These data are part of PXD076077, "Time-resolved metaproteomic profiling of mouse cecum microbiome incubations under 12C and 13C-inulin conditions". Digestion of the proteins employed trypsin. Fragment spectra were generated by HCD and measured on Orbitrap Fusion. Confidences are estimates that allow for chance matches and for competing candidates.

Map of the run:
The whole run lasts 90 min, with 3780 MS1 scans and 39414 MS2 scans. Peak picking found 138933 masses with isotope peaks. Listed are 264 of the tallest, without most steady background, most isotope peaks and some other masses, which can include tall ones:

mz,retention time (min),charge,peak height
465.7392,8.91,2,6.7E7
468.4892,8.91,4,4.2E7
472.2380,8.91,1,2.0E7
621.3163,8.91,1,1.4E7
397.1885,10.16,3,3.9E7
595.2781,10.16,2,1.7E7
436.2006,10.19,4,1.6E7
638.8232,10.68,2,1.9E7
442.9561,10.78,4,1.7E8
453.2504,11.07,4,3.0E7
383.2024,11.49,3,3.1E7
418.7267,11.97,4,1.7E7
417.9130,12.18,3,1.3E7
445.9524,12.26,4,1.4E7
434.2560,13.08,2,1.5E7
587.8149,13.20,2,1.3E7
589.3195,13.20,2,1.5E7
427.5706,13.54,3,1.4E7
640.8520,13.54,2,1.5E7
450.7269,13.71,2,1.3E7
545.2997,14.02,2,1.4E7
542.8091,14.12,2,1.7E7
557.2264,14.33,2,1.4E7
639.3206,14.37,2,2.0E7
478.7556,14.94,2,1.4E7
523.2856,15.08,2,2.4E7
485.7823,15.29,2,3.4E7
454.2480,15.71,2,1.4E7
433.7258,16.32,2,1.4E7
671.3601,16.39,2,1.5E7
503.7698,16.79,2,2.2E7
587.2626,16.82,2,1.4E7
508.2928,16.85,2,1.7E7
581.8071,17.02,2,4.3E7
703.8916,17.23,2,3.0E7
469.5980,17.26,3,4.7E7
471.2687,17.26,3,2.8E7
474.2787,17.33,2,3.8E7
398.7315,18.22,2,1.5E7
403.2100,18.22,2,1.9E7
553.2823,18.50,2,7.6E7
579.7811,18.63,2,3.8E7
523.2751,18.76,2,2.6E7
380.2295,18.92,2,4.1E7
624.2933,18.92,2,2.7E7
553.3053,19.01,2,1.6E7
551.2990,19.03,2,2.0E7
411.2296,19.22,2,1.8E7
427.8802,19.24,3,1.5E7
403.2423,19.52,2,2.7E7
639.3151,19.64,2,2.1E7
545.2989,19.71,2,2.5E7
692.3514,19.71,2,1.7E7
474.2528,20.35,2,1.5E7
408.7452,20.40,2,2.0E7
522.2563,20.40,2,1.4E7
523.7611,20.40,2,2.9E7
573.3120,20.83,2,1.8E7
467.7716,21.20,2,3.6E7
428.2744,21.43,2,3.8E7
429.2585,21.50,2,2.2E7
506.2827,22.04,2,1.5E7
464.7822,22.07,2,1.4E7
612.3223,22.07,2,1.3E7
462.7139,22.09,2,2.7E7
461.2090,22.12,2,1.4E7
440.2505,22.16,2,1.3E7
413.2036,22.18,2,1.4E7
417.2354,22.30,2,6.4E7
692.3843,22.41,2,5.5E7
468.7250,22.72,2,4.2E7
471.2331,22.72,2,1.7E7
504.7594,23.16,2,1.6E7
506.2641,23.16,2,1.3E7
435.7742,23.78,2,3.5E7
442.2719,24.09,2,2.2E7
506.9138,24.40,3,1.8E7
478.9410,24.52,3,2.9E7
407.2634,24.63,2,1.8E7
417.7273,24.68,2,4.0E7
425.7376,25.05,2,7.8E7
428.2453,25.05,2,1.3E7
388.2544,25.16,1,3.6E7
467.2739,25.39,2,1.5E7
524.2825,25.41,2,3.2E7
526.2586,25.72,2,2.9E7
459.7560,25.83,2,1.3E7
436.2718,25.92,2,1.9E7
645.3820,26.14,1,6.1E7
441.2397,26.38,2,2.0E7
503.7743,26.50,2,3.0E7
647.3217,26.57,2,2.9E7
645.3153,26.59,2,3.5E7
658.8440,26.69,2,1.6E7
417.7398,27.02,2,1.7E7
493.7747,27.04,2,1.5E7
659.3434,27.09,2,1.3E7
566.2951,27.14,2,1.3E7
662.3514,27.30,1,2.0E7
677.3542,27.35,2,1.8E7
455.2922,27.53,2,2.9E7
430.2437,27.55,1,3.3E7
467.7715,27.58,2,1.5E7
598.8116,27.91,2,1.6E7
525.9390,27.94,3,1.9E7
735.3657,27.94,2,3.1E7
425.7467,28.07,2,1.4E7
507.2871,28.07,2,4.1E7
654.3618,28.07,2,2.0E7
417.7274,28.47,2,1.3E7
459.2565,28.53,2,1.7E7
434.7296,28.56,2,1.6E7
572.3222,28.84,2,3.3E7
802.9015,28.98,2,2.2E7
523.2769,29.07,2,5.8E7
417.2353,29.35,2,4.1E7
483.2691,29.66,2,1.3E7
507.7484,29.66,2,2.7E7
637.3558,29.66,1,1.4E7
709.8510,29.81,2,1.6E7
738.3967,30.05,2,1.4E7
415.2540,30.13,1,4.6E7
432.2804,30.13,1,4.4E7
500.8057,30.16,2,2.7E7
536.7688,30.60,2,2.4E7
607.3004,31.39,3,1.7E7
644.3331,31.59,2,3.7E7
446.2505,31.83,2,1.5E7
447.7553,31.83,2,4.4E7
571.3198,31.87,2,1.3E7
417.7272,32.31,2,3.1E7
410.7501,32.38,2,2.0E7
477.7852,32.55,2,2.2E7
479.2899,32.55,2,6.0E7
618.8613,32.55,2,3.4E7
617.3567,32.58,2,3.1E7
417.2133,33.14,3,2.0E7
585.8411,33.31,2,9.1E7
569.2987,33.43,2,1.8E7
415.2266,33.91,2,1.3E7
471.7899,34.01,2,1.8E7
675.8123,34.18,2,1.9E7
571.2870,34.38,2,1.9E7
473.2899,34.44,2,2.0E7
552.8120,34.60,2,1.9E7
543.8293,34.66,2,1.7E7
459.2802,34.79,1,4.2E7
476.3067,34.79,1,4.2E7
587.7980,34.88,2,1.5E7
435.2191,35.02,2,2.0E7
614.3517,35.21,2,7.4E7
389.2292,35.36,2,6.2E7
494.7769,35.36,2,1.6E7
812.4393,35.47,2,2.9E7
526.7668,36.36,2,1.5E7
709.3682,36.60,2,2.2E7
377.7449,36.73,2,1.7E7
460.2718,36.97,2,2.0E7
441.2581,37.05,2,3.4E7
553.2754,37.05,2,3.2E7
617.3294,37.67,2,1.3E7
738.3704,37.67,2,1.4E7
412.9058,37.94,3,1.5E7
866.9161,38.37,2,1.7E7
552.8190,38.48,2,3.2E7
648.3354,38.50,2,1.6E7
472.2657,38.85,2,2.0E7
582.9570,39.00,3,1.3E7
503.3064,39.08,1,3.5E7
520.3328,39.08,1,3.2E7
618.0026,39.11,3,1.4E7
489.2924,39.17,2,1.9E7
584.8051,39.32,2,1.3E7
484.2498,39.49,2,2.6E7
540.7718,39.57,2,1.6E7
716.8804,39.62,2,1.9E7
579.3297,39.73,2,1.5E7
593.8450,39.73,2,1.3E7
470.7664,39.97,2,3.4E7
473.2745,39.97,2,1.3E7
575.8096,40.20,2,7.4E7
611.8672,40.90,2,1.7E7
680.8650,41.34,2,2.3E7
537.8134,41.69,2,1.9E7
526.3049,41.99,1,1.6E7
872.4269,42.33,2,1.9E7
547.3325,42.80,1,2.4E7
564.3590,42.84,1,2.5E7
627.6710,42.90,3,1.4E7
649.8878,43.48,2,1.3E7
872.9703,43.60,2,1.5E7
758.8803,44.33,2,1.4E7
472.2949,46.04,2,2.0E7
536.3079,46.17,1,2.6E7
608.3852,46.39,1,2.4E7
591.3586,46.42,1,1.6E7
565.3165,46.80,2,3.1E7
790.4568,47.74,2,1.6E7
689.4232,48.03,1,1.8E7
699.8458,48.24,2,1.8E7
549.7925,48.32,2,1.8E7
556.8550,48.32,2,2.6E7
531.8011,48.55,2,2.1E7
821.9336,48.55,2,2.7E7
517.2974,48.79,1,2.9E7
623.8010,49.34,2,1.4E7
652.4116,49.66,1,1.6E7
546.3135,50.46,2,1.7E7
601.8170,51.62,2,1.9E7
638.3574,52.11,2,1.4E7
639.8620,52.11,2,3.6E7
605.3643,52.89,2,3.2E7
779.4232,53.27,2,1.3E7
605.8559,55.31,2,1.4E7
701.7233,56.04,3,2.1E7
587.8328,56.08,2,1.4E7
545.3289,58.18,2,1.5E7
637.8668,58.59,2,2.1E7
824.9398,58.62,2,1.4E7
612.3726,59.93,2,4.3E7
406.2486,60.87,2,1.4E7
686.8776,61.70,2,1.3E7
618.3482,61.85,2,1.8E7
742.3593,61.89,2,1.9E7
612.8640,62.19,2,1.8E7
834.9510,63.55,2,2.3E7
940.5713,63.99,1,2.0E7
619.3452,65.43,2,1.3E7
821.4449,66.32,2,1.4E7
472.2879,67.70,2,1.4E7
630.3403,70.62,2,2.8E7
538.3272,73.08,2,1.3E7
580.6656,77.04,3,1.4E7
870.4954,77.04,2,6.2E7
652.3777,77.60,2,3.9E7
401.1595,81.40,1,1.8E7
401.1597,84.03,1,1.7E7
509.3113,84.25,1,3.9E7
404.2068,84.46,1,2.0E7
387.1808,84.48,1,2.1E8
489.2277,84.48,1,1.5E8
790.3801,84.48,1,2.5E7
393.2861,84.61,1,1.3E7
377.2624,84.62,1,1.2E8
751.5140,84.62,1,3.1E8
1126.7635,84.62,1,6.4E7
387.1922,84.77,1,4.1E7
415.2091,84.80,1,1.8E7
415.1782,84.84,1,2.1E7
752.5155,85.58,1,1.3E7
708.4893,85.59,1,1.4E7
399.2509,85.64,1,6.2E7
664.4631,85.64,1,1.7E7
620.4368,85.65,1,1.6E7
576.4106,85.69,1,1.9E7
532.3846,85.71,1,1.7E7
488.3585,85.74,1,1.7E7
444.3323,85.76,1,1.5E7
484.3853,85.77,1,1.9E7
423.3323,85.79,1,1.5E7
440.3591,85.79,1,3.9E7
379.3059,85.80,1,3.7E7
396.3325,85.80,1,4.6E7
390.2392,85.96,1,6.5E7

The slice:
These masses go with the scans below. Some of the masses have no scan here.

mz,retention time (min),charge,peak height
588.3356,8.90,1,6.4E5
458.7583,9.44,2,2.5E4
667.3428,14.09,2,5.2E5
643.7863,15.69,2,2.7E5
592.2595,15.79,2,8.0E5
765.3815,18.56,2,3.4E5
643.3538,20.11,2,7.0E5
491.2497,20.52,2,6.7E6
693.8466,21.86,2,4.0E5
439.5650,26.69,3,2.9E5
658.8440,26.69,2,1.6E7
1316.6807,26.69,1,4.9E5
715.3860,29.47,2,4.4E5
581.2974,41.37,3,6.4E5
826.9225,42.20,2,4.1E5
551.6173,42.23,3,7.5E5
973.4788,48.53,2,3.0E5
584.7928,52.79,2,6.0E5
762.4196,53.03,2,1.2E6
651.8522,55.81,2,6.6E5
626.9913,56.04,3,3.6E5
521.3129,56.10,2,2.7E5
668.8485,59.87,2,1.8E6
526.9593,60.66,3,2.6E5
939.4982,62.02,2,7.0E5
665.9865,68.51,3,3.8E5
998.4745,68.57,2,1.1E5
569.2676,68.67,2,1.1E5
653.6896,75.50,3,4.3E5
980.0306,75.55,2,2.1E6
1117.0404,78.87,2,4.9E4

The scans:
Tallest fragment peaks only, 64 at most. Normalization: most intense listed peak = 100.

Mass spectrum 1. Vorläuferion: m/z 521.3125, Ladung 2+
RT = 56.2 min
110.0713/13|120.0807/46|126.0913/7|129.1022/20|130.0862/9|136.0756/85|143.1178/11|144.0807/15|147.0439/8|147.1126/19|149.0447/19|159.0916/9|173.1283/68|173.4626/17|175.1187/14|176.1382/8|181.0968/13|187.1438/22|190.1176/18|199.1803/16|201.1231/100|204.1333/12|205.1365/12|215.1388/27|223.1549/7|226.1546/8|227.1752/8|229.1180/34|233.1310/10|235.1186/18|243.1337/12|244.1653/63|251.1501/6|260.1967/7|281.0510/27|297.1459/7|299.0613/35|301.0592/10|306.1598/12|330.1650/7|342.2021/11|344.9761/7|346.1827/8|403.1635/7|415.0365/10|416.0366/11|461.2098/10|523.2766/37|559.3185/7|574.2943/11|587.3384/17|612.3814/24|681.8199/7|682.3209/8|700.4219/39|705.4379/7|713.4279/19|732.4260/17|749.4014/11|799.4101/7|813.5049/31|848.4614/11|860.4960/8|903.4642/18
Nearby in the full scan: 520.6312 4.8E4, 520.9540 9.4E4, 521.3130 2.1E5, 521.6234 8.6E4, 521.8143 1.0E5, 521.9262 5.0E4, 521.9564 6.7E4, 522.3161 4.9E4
Peak annotations: 147.1126 (y1+); 244.1653 (y2+); 587.3384 (y5+); 700.4219 (y6+); 813.5049 (y7+); 229.1180 (b2+); 342.2021 (b3+); 129.1022 (y1-H2O+); 130.0862 (y1-NH3+); 226.1546 (y2-H2O+); 201.1231 (a2+)
Candidate peptides:
* DLLLETLPK (0.85)

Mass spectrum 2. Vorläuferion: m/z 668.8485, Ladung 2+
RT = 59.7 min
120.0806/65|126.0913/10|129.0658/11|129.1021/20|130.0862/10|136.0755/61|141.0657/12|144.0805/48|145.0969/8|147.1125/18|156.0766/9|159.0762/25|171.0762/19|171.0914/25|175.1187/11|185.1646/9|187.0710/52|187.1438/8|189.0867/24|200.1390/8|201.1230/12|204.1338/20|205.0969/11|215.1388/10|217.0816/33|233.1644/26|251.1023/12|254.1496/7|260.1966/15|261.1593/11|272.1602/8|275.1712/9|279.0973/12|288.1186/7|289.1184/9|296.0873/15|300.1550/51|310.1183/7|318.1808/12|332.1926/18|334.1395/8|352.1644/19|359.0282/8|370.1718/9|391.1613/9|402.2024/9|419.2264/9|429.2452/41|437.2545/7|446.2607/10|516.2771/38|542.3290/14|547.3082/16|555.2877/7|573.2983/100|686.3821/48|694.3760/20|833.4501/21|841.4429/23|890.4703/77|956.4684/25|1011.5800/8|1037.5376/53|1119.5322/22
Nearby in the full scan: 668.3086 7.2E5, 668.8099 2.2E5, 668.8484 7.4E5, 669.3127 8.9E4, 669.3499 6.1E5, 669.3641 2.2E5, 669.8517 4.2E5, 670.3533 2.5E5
Peak annotations: 147.1125 (y1+); 204.1338 (y2+); 275.1712 (y3+); 332.1926 (y4+); 419.2264 (y5+); 516.2771 (y6+); 573.2983 (y7+); 686.3821 (y8+); 833.4501 (y9+); 890.4703 (y10+); 1037.5376 (y11+); 187.0710 (b2+); 300.1550 (b3+); 129.1021 (y1-H2O+); 130.0862 (y1-NH3+); 402.2024 (y5-NH3+); 555.2877 (y7-H2O+); 159.0762 (a2+); 272.1602 (a3+); 129.0658 (int(GA)); 205.0969 (int(FG)); 233.1644 (int(IF-CO)); 261.1593 (int(IF)); 318.1808 (int(IFG)); 352.1644 (int(FGF)); 370.1718 (int(PSGAG)); 120.0806 (Imm-F)
Candidate peptides:
* GEIFGFLGPSGAGK (0.99)
Probably mixed in: TDYDFFTGELK (2+, m/z 668.31): 217.0816 (b2+); 260.1966 (y2+); 446.2607 (y4+); 547.3082 (y5+); 694.3760 (y6+); 841.4429 (y7+); 956.4684 (y8+); 1119.5322 (y9+)

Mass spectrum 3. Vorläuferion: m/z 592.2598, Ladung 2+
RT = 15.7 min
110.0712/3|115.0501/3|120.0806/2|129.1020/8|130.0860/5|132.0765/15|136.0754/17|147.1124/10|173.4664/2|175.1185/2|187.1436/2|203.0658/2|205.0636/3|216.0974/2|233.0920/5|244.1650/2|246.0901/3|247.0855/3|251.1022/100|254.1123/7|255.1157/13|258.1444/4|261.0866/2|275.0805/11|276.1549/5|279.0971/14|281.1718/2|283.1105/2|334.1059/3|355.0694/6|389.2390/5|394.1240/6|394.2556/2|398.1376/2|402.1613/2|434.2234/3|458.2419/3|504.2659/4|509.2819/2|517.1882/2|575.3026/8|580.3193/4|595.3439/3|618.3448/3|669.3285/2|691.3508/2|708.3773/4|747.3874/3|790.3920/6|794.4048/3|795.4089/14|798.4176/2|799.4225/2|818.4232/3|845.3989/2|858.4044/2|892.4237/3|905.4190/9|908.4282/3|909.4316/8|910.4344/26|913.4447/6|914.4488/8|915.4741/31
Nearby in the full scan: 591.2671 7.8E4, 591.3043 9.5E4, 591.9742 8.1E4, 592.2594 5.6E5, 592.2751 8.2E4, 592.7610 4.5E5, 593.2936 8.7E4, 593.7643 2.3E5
Peak annotations: 147.1124 (y1+); 276.1549 (y2+); 389.2390 (y3+); 504.2659 (y4+); 575.3026 (y5+); 790.3920 (y7+); 905.4190 (y8+); 279.0971 (b2+); 394.1240 (b3+); 129.1020 (y1-H2O+); 130.0860 (y1-NH3+); 258.1444 (y2-H2O+); 261.0866 (b2-H2O+); 251.1022 (a2+); 203.0658 (int(DS)); 216.0974 (int(SQ)); 402.1613 (int(DSQA)); 136.0754 (Imm-Y)
Candidate peptides:
* DYDSQADIEK (0.99)

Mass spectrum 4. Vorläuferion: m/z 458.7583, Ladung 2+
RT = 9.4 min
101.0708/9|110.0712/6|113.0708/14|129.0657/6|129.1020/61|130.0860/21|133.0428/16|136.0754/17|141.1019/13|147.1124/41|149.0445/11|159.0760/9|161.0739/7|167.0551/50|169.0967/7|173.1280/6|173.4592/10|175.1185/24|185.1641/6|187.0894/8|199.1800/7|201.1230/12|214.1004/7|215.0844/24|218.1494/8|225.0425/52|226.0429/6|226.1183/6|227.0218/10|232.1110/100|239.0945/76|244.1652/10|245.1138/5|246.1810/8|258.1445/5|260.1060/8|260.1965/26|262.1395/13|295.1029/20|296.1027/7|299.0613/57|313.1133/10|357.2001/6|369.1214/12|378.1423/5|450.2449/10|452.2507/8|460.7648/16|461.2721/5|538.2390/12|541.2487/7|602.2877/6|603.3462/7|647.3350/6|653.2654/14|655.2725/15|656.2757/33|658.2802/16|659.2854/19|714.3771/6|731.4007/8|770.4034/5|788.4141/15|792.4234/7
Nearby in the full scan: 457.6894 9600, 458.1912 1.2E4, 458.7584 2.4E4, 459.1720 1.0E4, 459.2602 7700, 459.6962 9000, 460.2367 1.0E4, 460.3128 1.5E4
Peak annotations: 147.1124 (y1+); 262.1395 (y2+); 788.4141 (y7+); 770.4034 (b7+); 129.1020 (y1-H2O+); 130.0860 (y1-NH3+); 245.1138 (y2-NH3+); 169.0967 (b2-NH3+); 450.2449 (precursor-NH3++)
Candidate peptides:
* KGNELLDK (0.75)
* KGNEILDK (0.15)
Leucine and isoleucine cannot be told apart here.

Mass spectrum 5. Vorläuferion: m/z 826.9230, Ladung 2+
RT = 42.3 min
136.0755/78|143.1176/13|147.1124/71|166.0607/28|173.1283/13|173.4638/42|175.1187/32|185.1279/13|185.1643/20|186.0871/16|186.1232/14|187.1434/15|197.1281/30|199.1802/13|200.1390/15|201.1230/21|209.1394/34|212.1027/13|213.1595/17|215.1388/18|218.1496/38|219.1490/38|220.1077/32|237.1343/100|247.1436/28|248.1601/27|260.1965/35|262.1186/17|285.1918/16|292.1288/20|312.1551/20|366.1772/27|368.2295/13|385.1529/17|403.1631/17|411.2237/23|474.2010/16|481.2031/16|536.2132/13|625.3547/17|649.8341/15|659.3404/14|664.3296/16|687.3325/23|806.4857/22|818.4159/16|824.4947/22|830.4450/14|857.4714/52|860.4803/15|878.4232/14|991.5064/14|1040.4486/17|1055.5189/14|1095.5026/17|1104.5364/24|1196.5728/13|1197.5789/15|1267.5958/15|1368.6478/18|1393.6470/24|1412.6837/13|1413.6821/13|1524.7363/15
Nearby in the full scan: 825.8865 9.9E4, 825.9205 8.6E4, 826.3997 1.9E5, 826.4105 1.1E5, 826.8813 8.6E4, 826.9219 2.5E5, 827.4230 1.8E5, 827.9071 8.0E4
Peak annotations: 147.1124 (y1+); 260.1965 (y2+); 1104.5364 (y10+); 1267.5958 (y11+); 1368.6478 (y12+); 1524.7363 (y14+); 186.1232 (b2+); 285.1918 (b3+); 664.3296 (b6+); 878.4232 (b8+); 991.5064 (b9+); 1393.6470 (b13+); 368.2295 (b4-H2O+); 136.0755 (Imm-Y)
Candidate peptides:
* KGVTYDVDLTADDLK (0.99)

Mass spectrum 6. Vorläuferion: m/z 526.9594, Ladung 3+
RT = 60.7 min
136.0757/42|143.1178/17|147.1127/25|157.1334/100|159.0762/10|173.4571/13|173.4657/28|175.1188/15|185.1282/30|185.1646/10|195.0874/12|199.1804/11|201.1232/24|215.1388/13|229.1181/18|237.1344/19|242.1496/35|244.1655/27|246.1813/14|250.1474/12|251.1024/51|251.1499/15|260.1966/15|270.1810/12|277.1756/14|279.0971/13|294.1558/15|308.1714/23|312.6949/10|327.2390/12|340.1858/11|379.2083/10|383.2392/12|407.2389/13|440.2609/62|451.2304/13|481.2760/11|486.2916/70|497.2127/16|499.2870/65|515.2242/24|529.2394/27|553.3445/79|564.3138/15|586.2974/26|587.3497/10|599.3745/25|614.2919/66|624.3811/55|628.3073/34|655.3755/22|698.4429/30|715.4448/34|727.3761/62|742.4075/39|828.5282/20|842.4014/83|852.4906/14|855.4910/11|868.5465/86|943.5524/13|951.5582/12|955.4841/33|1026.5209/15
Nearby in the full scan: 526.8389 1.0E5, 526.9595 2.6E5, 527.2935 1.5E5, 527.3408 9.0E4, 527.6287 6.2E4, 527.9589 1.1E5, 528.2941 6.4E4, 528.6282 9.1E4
Peak annotations: 147.1127 (y1+); 246.1813 (y2+); 383.2392 (y3+); 440.2609 (y4+); 553.3445 (y5+); 277.1756 (y5++); 624.3811 (y6+); 312.6949 (y6++); 852.4906 (y8+); 951.5582 (y9+); 279.0971 (b2+); 529.2394 (b4+); 628.3073 (b5+); 727.3761 (b6+); 842.4014 (b7+); 955.4841 (b8+); 1026.5209 (b9+); 251.1024 (a2+); 242.1496 (int(AIG)); 294.1558 (int(GHV)); 308.1714 (int(IGH)); 379.2083 (int(AIGH)); 407.2389 (int(IGHV)); 451.2304 (int(HVVD)); 136.0757 (Imm-Y)
Candidate peptides:
* DYIHVVDLAIGHVK (0.75)
* DYIHVVDLALGHVK (0.25)
Leucine and isoleucine cannot be told apart here.

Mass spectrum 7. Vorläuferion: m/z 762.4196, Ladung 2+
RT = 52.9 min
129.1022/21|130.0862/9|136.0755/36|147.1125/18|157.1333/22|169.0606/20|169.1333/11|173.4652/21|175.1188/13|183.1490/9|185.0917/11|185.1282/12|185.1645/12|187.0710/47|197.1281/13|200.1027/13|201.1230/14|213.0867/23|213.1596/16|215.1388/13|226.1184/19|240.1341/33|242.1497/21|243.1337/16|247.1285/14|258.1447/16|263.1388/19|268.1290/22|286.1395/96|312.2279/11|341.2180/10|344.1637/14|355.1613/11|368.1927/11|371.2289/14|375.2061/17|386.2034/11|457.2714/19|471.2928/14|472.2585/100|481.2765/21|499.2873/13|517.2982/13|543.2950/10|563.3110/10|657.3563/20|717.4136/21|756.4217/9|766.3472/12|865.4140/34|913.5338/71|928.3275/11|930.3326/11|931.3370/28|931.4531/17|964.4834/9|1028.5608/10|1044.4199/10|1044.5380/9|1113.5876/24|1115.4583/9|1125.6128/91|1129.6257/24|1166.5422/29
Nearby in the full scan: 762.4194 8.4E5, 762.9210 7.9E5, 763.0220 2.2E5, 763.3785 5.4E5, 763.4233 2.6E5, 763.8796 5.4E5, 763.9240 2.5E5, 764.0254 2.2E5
Peak annotations: 147.1125 (y1+); 517.2982 (y4+); 717.4136 (y6+); 913.5338 (y8+); 457.2714 (y8++); 1028.5608 (y9+); 1125.6128 (y10+); 563.3110 (y10++); 187.0710 (b2+); 286.1395 (b3+); 129.1022 (y1-H2O+); 130.0862 (y1-NH3+); 371.2289 (y3-H2O+); 499.2873 (y4-H2O+); 169.0606 (b2-H2O+); 268.1290 (b3-H2O+); 258.1447 (a3+)
Candidate peptides:
* EGVLPDPVTVQEIK (0.99)
Probably mixed in: EGGHTVGAGVVSDILD (2+, m/z 763.38): 247.1285 (y2+); 766.3472 (b9+); 865.4140 (b10+); 964.4834 (b11+); 1166.5422 (b13+)

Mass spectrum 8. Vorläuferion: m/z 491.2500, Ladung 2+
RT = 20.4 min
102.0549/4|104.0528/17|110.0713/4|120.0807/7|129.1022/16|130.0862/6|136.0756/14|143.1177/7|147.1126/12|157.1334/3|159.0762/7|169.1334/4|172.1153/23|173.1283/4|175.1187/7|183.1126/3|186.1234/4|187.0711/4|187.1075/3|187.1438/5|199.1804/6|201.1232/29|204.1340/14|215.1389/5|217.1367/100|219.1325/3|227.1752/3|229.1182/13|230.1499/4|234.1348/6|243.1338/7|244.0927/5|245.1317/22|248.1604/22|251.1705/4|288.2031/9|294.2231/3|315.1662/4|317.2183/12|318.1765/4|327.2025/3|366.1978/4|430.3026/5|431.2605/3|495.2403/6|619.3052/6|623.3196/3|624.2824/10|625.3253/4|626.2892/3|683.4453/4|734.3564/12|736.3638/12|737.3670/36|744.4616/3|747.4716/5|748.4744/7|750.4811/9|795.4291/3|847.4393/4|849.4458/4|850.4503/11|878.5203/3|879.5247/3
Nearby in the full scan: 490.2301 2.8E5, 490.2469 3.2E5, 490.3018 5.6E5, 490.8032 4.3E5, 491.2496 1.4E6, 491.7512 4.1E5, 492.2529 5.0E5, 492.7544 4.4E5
Peak annotations: nothing assigned
Candidate peptides: unidentified

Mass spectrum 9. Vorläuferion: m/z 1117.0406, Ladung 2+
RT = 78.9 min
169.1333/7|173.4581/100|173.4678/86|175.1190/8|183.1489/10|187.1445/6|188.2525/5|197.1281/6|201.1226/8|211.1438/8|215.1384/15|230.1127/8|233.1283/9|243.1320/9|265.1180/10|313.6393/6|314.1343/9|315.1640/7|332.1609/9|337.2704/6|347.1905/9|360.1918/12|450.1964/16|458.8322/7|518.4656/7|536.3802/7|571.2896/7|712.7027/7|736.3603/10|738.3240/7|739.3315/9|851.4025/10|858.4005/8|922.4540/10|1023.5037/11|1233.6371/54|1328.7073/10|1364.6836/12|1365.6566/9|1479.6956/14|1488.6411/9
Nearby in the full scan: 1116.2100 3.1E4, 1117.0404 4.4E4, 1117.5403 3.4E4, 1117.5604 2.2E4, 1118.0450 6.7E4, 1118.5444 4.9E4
Peak annotations: 347.1905 (y3+); 738.3240 (y6+); 851.4025 (y7+); 922.4540 (y8+); 1023.5037 (y9+); 1233.6371 (y11+); 1364.6836 (y12+); 1479.6956 (y13+); 215.1384 (b2+); 197.1281 (b2-H2O+); 360.1918 (b3-H2O+); 736.3603 (b6-H2O+); 1365.6566 (b12-NH3+); 187.1445 (a2+)
Candidate peptides:
* LTYTQFDMPLTAIEDFAEK (0.99)

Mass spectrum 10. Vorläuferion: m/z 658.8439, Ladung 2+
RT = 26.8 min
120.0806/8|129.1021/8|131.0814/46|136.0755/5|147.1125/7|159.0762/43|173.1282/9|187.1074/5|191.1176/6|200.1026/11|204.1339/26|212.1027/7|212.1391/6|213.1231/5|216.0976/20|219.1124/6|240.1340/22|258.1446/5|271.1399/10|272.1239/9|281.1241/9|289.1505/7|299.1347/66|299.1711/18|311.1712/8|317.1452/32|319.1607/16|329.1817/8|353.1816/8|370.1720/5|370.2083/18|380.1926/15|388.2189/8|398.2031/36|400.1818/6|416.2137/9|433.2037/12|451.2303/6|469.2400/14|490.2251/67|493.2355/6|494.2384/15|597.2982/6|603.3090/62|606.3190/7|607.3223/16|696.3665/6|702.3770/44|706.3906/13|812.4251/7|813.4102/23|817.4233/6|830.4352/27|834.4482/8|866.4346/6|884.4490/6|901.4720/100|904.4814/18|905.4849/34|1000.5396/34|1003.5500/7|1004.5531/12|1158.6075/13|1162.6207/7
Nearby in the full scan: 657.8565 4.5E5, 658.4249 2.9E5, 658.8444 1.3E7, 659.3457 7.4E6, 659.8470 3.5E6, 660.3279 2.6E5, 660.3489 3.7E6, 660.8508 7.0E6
Peak annotations: 147.1125 (y1+); 204.1339 (y2+); 319.1607 (y3+); 433.2037 (y4+); 490.2251 (y5+); 603.3090 (y6+); 702.3770 (y7+); 830.4352 (y8+); 901.4720 (y9+); 1000.5396 (y10+); 1158.6075 (y12+); 159.0762 (b2+); 216.0976 (b3+); 317.1452 (b4+); 416.2137 (b5+); 129.1021 (y1-H2O+); 187.1074 (y2-NH3+); 812.4251 (y8-H2O+); 813.4102 (y8-NH3+); 884.4490 (y9-NH3+); 606.3190 (y13-H2O++); 299.1347 (b4-H2O+); 398.2031 (b5-H2O+); 469.2400 (b6-H2O+); 597.2982 (b7-H2O+); 696.3665 (b8-H2O+); 131.0814 (a2+); 289.1505 (a4+); 388.2189 (a5+); 200.1026 (int(AQ)); 240.1340 (int(GTV-H2O)); 258.1446 (int(GTV)); 299.1711 (int(VAQ)); 329.1817 (int(AGTV)); 400.1818 (int(LGND))
Candidate peptides:
* SAGTVAQVLGNDGK (0.99)

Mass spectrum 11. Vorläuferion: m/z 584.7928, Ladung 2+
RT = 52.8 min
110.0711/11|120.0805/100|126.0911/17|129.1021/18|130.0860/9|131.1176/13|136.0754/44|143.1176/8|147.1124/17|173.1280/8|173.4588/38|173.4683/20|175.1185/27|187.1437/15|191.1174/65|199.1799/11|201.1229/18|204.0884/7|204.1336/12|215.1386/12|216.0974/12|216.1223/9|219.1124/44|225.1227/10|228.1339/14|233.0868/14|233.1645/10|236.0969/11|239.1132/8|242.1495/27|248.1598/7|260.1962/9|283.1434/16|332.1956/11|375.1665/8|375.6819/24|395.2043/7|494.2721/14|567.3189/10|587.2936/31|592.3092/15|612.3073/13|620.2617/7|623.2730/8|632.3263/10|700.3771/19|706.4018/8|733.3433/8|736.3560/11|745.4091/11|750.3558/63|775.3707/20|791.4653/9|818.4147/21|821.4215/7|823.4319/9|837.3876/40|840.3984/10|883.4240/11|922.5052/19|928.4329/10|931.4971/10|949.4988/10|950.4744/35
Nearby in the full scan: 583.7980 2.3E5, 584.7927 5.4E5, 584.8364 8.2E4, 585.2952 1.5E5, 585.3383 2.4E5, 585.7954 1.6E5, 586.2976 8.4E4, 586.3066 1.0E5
Peak annotations: 175.1185 (y1+); 750.3558 (y5+); 375.6819 (y5++); 837.3876 (y6+); 950.4744 (y7+); 219.1124 (b2+); 332.1956 (b3+); 191.1174 (a2+); 173.1280 (int(LS-CO)); 201.1229 (int(LS)); 120.0805 (Imm-F); 136.0754 (Imm-Y)
Candidate peptides:
* AFLSPWYER (0.95)

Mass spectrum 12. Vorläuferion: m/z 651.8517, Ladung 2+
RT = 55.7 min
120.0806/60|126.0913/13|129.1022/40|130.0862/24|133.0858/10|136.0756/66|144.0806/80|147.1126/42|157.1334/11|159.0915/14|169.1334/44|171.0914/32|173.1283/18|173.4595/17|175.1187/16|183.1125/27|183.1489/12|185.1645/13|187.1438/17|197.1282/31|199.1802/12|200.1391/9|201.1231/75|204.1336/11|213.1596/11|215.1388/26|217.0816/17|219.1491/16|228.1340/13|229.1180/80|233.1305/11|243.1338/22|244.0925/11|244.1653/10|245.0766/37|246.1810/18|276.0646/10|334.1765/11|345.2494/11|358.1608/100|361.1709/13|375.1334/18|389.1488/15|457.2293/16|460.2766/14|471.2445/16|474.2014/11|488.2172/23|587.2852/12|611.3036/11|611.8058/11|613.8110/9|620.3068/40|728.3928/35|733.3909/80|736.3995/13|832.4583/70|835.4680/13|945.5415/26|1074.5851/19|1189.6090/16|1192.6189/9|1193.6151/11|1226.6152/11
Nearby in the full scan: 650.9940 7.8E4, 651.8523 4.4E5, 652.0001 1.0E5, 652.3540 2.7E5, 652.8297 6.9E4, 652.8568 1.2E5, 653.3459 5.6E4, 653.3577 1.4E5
Peak annotations: 147.1126 (y1+); 246.1810 (y2+); 345.2494 (y3+); 460.2766 (y4+); 620.3068 (y5+); 733.3909 (y6+); 832.4583 (y7+); 945.5415 (y8+); 1074.5851 (y9+); 1189.6090 (y10+); 229.1180 (b2+); 358.1608 (b3+); 471.2445 (b4+); 129.1022 (y1-H2O+); 130.0862 (y1-NH3+); 201.1231 (a2+); 375.1334 (int(C[+57.0215]DV)); 389.1488 (int(IC[+57.0215]D)); 457.2293 (int(DELV)); 474.2014 (int(C[+57.0215]DVV)); 488.2172 (int(VIC[+57.0215]D))
Candidate peptides:
* IDELVIC[+57.0215]DVVK (0.99)

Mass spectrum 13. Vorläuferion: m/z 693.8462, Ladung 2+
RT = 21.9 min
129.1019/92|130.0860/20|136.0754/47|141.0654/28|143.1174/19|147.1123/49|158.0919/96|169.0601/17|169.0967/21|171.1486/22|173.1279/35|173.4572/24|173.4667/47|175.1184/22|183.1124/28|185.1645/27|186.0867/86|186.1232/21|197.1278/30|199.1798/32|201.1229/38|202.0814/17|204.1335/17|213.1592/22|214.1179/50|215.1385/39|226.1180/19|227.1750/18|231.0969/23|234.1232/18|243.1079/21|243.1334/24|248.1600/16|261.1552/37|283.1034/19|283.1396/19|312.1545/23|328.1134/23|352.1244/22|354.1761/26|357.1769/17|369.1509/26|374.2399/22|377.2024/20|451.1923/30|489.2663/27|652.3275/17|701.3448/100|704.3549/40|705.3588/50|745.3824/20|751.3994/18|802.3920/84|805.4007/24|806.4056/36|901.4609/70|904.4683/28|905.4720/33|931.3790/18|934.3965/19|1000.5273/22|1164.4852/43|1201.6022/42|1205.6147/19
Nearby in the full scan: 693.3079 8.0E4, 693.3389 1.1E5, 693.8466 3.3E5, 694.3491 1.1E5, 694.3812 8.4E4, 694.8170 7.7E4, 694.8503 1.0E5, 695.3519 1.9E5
Peak annotations: 147.1123 (y1+); 261.1552 (y2+); 374.2399 (y3+); 489.2663 (y4+); 701.3448 (y6+); 802.3920 (y7+); 901.4609 (y8+); 1000.5273 (y9+); 1201.6022 (y12+); 186.0867 (b2+); 243.1079 (b3+); 129.1019 (y1-H2O+); 130.0860 (y1-NH3+); 169.0601 (b2-NH3+); 283.1034 (b4-NH3+); 369.1509 (b5-H2O+); 158.0919 (a2+); 202.0814 (int(GGS)); 328.1134 (int(PDD))
Candidate peptides:
* NAGGSVVTPDDLNK (0.99)

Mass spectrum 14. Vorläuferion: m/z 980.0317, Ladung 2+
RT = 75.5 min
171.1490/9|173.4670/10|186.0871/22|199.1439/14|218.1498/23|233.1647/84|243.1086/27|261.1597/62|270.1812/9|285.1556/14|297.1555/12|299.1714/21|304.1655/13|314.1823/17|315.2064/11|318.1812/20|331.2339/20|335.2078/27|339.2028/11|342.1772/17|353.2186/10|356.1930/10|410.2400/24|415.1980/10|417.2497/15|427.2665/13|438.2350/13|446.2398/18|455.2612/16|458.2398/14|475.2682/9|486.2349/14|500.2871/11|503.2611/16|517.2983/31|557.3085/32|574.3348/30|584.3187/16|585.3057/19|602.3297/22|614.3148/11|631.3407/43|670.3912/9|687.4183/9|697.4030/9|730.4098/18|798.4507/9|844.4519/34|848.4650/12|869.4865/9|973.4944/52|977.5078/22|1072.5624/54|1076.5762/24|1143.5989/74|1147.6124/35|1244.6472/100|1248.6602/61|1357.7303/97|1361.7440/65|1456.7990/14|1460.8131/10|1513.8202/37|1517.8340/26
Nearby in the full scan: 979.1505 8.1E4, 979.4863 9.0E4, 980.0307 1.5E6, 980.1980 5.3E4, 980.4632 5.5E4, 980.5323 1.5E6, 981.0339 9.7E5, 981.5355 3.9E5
Peak annotations: 218.1498 (y2+); 331.2339 (y3+); 517.2983 (y5+); 631.3407 (y6+); 730.4098 (y7+); 844.4519 (y8+); 973.4944 (y9+); 1072.5624 (y10+); 1143.5989 (y11+); 1244.6472 (y12+); 1357.7303 (y13+); 1456.7990 (y14+); 1513.8202 (y15+); 261.1597 (b2+); 318.1812 (b3+); 446.2398 (b4+); 503.2611 (b5+); 602.3297 (b6+); 614.3148 (y6-NH3+); 486.2349 (b5-NH3+); 584.3187 (b6-H2O+); 585.3057 (b6-NH3+); 697.4030 (b7-H2O+); 798.4507 (b8-H2O+); 869.4865 (b9-H2O+); 233.1647 (a2+); 475.2682 (a5+); 574.3348 (a6+); 186.0871 (int(GQ)); 243.1086 (int(GQG)); 270.1812 (int(GVL)); 285.1556 (int(QGV)); 299.1714 (int(LGQ)); 342.1772 (int(GQGV)); 356.1930 (int(LGQG))
Candidate peptides:
* FLGQGVLTAVENVNGEIAK (0.99)

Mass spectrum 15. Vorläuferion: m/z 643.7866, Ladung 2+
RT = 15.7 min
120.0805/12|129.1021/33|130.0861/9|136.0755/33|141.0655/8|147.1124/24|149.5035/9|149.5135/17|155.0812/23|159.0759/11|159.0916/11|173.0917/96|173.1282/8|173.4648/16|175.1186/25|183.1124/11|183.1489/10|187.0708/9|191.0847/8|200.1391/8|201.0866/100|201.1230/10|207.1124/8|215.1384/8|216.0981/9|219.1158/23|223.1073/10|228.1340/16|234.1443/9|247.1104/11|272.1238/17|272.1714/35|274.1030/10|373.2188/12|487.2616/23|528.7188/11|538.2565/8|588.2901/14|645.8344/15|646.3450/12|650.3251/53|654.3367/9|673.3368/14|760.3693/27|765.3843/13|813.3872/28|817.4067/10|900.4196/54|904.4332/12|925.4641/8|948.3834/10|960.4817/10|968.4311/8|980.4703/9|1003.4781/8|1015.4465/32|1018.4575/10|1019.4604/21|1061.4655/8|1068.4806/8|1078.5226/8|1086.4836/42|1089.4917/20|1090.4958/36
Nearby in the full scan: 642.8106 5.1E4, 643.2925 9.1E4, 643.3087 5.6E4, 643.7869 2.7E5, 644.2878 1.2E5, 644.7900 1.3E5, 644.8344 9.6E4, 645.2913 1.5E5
Peak annotations: 175.1186 (y1+); 272.1714 (y2+); 373.2188 (y3+); 487.2616 (y4+); 650.3251 (y5+); 813.3872 (y6+); 900.4196 (y7+); 1015.4465 (y8+); 1086.4836 (y9+); 201.0866 (b2+); 272.1238 (b3+); 1068.4806 (y9-H2O+); 173.0917 (a2+); 159.0759 (int(AD-CO)); 187.0708 (int(AD)); 216.0981 (int(NT)); 274.1030 (int(ADS)); 136.0755 (Imm-Y)
Candidate peptides:
* AEADSYYNTPR (0.99)

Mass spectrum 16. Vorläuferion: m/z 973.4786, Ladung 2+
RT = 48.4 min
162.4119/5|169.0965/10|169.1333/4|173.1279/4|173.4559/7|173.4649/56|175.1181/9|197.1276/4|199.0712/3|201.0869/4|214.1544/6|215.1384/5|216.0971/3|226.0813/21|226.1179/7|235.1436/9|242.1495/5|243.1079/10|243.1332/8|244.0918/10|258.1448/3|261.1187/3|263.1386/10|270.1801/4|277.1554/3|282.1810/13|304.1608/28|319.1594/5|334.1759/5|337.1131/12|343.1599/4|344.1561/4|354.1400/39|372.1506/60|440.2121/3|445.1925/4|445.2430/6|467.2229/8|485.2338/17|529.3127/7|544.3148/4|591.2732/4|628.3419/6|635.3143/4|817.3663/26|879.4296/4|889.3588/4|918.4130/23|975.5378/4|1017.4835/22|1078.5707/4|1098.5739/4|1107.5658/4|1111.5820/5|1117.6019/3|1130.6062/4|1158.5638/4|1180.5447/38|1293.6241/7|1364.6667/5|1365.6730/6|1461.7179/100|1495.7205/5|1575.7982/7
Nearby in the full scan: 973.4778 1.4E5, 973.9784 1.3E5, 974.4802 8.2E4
Peak annotations: 175.1181 (y1+); 304.1608 (y2+); 591.2732 (y5+); 817.3663 (y7+); 918.4130 (y8+); 1017.4835 (y9+); 1180.5447 (y10+); 1293.6241 (y11+); 1364.6667 (y12+); 1461.7179 (y13+); 244.0918 (b2+); 372.1506 (b3+); 485.2338 (b4+); 226.0813 (b2-H2O+); 354.1400 (b3-H2O+); 467.2229 (b4-H2O+); 635.3143 (b6-H2O+); 1111.5820 (b10-H2O+); 216.0971 (a2+); 344.1561 (a3+); 169.0965 (int(PA)); 201.0869 (int(EA)); 214.1544 (int(QL-CO)); 235.1436 (int(YV-CO)); 242.1495 (int(QL)); 243.1079 (int(NQ)); 263.1386 (int(YV)); 277.1554 (int(IY)); 282.1810 (int(LPA)); 445.2430 (int(PAIY)); 544.3148 (int(PAIYV)); 1365.6730 (y12+ 13C)
Candidate peptides:
* ENQLPAIYVTPEATDER (0.99)

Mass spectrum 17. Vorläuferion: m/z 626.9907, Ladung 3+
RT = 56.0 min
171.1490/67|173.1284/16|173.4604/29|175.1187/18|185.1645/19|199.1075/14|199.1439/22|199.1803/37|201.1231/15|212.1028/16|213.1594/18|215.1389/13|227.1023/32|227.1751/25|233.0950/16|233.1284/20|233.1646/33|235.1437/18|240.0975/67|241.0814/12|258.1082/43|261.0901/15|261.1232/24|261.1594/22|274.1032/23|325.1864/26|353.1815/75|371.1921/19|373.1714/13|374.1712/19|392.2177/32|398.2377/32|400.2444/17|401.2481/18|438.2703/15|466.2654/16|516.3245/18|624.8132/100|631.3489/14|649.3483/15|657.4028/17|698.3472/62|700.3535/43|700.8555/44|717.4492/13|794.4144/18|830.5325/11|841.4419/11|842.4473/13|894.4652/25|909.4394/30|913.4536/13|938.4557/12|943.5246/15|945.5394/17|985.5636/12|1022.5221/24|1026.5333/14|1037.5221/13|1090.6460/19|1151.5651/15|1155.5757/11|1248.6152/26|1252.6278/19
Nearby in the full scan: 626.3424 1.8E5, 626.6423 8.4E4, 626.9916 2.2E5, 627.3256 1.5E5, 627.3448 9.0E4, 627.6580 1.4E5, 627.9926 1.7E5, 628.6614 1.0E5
Peak annotations: 175.1187 (y1+); 516.3245 (y4+); 794.4144 (y6+); 909.4394 (y7+); 1022.5221 (y8+); 1151.5651 (y9+); 624.8132 (y10++); 698.3472 (y11++); 258.1082 (b2+); 371.1921 (b3+); 631.3489 (b5+); 1248.6152 (b10+); 240.0975 (b2-H2O+); 241.0814 (b2-NH3+); 353.1815 (b3-H2O+); 466.2654 (b4-H2O+); 374.1712 (int(FPE))
Candidate peptides:
* EQLIFPEIDYDKVNR (0.99)

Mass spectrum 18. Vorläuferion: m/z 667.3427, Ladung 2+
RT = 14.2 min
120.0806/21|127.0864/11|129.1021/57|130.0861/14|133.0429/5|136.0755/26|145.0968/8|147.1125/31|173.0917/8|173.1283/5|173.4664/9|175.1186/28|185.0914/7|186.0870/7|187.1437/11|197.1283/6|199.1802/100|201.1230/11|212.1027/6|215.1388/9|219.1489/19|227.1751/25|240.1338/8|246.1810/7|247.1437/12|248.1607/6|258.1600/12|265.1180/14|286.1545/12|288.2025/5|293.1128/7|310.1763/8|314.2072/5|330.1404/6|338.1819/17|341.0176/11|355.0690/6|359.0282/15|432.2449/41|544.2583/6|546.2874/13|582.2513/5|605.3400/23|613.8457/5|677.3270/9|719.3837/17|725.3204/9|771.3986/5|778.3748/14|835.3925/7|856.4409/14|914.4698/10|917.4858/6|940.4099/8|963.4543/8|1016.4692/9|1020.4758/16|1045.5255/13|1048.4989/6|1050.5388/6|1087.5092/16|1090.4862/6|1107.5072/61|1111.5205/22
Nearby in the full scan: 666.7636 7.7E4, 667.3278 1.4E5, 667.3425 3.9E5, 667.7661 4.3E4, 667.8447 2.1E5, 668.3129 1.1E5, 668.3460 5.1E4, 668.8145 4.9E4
Peak annotations: 147.1125 (y1+); 248.1607 (y2+); 432.2449 (y4+); 546.2874 (y5+); 677.3270 (y6+); 778.3748 (y7+); 963.4543 (y9+); 1020.4758 (y10+); 1107.5072 (y11+); 227.1751 (b2+); 314.2072 (b3+); 129.1021 (y1-H2O+); 130.0861 (y1-NH3+); 1090.4862 (y11-NH3+); 199.1802 (a2+); 330.1404 (int(SGGQ))
Candidate peptides:
* IISGGQTMNPSTK (0.99)

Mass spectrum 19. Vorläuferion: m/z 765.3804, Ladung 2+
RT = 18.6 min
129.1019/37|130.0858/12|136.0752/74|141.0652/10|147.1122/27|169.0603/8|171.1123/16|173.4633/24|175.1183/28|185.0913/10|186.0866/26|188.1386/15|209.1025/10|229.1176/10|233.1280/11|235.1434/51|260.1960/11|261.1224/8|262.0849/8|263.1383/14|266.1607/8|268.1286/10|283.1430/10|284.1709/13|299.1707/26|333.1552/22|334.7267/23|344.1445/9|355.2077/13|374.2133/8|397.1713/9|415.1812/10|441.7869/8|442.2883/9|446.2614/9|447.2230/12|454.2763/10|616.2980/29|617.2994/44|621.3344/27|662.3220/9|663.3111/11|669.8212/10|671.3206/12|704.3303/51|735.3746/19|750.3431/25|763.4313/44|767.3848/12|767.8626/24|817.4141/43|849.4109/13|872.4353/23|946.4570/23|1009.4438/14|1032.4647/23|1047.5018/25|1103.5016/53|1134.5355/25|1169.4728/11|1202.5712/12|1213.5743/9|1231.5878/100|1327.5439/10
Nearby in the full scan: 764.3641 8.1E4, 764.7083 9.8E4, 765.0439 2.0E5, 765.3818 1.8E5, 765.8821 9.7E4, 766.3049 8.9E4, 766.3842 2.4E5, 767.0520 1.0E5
Peak annotations: 175.1183 (y1+); 374.2133 (y3+); 617.2994 (y6+); 704.3303 (y7+); 817.4141 (y8+); 946.4570 (y9+); 1047.5018 (y10+); 1134.5355 (y11+); 1231.5878 (y12+); 616.2980 (y12++); 171.1123 (b2+); 299.1707 (b3+); 1213.5743 (y12-H2O+); 671.3206 (y13-H2O++); 415.1812 (int(PSTE))
Candidate peptides:
* LGQPSTELSGGEAQR (0.99)

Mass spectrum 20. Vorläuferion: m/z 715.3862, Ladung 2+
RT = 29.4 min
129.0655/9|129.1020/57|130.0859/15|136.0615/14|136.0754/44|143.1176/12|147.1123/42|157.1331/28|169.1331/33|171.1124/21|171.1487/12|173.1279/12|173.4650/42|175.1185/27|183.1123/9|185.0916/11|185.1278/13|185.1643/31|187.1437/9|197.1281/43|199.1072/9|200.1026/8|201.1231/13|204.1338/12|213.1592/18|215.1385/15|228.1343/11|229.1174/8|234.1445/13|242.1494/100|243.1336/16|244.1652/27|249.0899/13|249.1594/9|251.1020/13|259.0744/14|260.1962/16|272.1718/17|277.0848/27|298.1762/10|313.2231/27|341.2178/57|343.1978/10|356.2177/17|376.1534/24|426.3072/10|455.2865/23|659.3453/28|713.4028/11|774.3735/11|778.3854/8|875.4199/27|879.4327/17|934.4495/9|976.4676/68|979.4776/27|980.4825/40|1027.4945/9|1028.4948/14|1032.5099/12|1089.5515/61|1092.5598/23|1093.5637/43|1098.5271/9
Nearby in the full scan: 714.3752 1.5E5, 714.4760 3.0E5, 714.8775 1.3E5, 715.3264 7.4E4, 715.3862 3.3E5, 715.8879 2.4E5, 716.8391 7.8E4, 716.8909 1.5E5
Peak annotations: 175.1185 (y1+); 272.1718 (y2+); 659.3453 (y6+); 774.3735 (y7+); 875.4199 (y8+); 976.4676 (y9+); 1089.5515 (y10+); 129.0655 (b2+); 242.1494 (b3+); 341.2178 (b4+); 313.2231 (a4+)
Candidate peptides:
* GALVITTDTANTPR (0.99)

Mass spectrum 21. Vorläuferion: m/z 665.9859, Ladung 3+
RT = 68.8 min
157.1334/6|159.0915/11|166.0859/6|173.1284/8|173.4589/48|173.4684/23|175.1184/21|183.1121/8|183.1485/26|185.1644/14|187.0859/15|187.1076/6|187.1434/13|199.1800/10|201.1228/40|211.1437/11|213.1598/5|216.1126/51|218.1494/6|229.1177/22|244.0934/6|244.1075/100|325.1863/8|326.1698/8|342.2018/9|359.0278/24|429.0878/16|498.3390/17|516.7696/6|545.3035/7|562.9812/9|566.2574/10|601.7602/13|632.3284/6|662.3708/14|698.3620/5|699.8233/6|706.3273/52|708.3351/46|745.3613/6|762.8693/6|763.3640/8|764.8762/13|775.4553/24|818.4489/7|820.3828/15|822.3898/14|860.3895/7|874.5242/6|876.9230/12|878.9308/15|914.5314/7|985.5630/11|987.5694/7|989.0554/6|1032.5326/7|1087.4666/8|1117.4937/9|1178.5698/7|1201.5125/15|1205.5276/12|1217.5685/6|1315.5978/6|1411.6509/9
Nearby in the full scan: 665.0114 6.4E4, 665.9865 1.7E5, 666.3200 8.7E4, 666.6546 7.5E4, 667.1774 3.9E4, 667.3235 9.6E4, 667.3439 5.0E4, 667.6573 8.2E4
Peak annotations: 175.1184 (y1+); 566.2574 (y4+); 1087.4666 (y8+); 1201.5125 (y9+); 1411.6509 (y11+); 706.3273 (y11++); 762.8693 (y12++); 820.3828 (y13++); 876.9230 (y14++); 244.1075 (b2+); 216.1126 (a2+); 325.1863 (int(PIN)); 326.1698 (int(DLP)); 342.2018 (int(IDL)); 159.0915 (Imm-W); 763.3640 (y12++ 13C)
Candidate peptides:
* GWIDLPINYDKDEFDR (0.99)

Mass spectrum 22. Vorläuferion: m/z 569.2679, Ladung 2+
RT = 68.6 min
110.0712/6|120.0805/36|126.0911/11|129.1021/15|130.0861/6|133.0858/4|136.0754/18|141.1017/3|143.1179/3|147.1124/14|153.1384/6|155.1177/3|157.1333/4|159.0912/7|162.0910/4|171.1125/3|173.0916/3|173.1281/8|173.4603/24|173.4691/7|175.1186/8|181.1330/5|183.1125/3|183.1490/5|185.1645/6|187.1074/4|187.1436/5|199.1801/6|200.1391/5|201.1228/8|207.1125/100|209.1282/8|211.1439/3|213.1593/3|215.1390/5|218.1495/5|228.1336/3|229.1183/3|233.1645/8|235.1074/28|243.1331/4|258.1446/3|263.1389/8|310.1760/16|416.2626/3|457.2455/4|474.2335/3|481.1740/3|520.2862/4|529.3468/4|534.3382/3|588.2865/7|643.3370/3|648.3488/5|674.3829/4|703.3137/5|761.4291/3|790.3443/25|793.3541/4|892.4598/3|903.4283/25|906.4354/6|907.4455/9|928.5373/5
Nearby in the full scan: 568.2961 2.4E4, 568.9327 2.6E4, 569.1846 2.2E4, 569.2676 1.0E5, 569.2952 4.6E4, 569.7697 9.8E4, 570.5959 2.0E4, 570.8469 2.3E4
Peak annotations: 147.1124 (y1+); 310.1760 (y2+); 457.2455 (y3+); 588.2865 (y4+); 703.3137 (y5+); 790.3443 (y6+); 903.4283 (y7+); 235.1074 (b2+); 129.1021 (y1-H2O+); 130.0861 (y1-NH3+); 207.1125 (a2+); 173.1281 (int(LS-CO)); 183.1125 (int(LS-H2O)); 201.1228 (int(LS)); 481.1740 (int(SDMF)); 120.0805 (Imm-F); 136.0754 (Imm-Y)
Candidate peptides:
* SFLSDMFYK (0.99)

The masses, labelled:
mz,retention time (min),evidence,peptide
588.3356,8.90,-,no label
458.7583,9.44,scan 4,KGNELLDK (I or L uncertain)
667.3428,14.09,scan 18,IISGGQTMNPSTK
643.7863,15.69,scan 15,AEADSYYNTPR
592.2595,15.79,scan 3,DYDSQADIEK
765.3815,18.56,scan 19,LGQPSTELSGGEAQR
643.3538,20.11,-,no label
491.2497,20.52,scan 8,no label
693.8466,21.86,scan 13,NAGGSVVTPDDLNK
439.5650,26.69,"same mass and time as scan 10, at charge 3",SAGTVAQVLGNDGK
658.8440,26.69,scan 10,SAGTVAQVLGNDGK
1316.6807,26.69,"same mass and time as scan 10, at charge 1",SAGTVAQVLGNDGK
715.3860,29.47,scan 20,GALVITTDTANTPR
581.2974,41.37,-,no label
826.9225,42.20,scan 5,KGVTYDVDLTADDLK
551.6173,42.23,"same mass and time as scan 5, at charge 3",KGVTYDVDLTADDLK
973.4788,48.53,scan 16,ENQLPAIYVTPEATDER
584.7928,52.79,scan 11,AFLSPWYER
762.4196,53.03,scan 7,EGVLPDPVTVQEIK
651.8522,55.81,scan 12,IDELVIC[+57.0215]DVVK
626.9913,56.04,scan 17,EQLIFPEIDYDKVNR
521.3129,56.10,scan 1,DLLLETLPK
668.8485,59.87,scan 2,GEIFGFLGPSGAGK
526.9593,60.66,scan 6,DYIHVVDLAIGHVK (I or L uncertain)
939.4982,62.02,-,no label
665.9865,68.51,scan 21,GWIDLPINYDKDEFDR
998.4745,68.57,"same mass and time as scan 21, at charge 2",GWIDLPINYDKDEFDR
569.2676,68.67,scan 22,SFLSDMFYK
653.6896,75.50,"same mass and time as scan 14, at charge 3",FLGQGVLTAVENVNGEIAK
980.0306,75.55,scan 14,FLGQGVLTAVENVNGEIAK
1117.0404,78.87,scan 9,LTYTQFDMPLTAIEDFAEK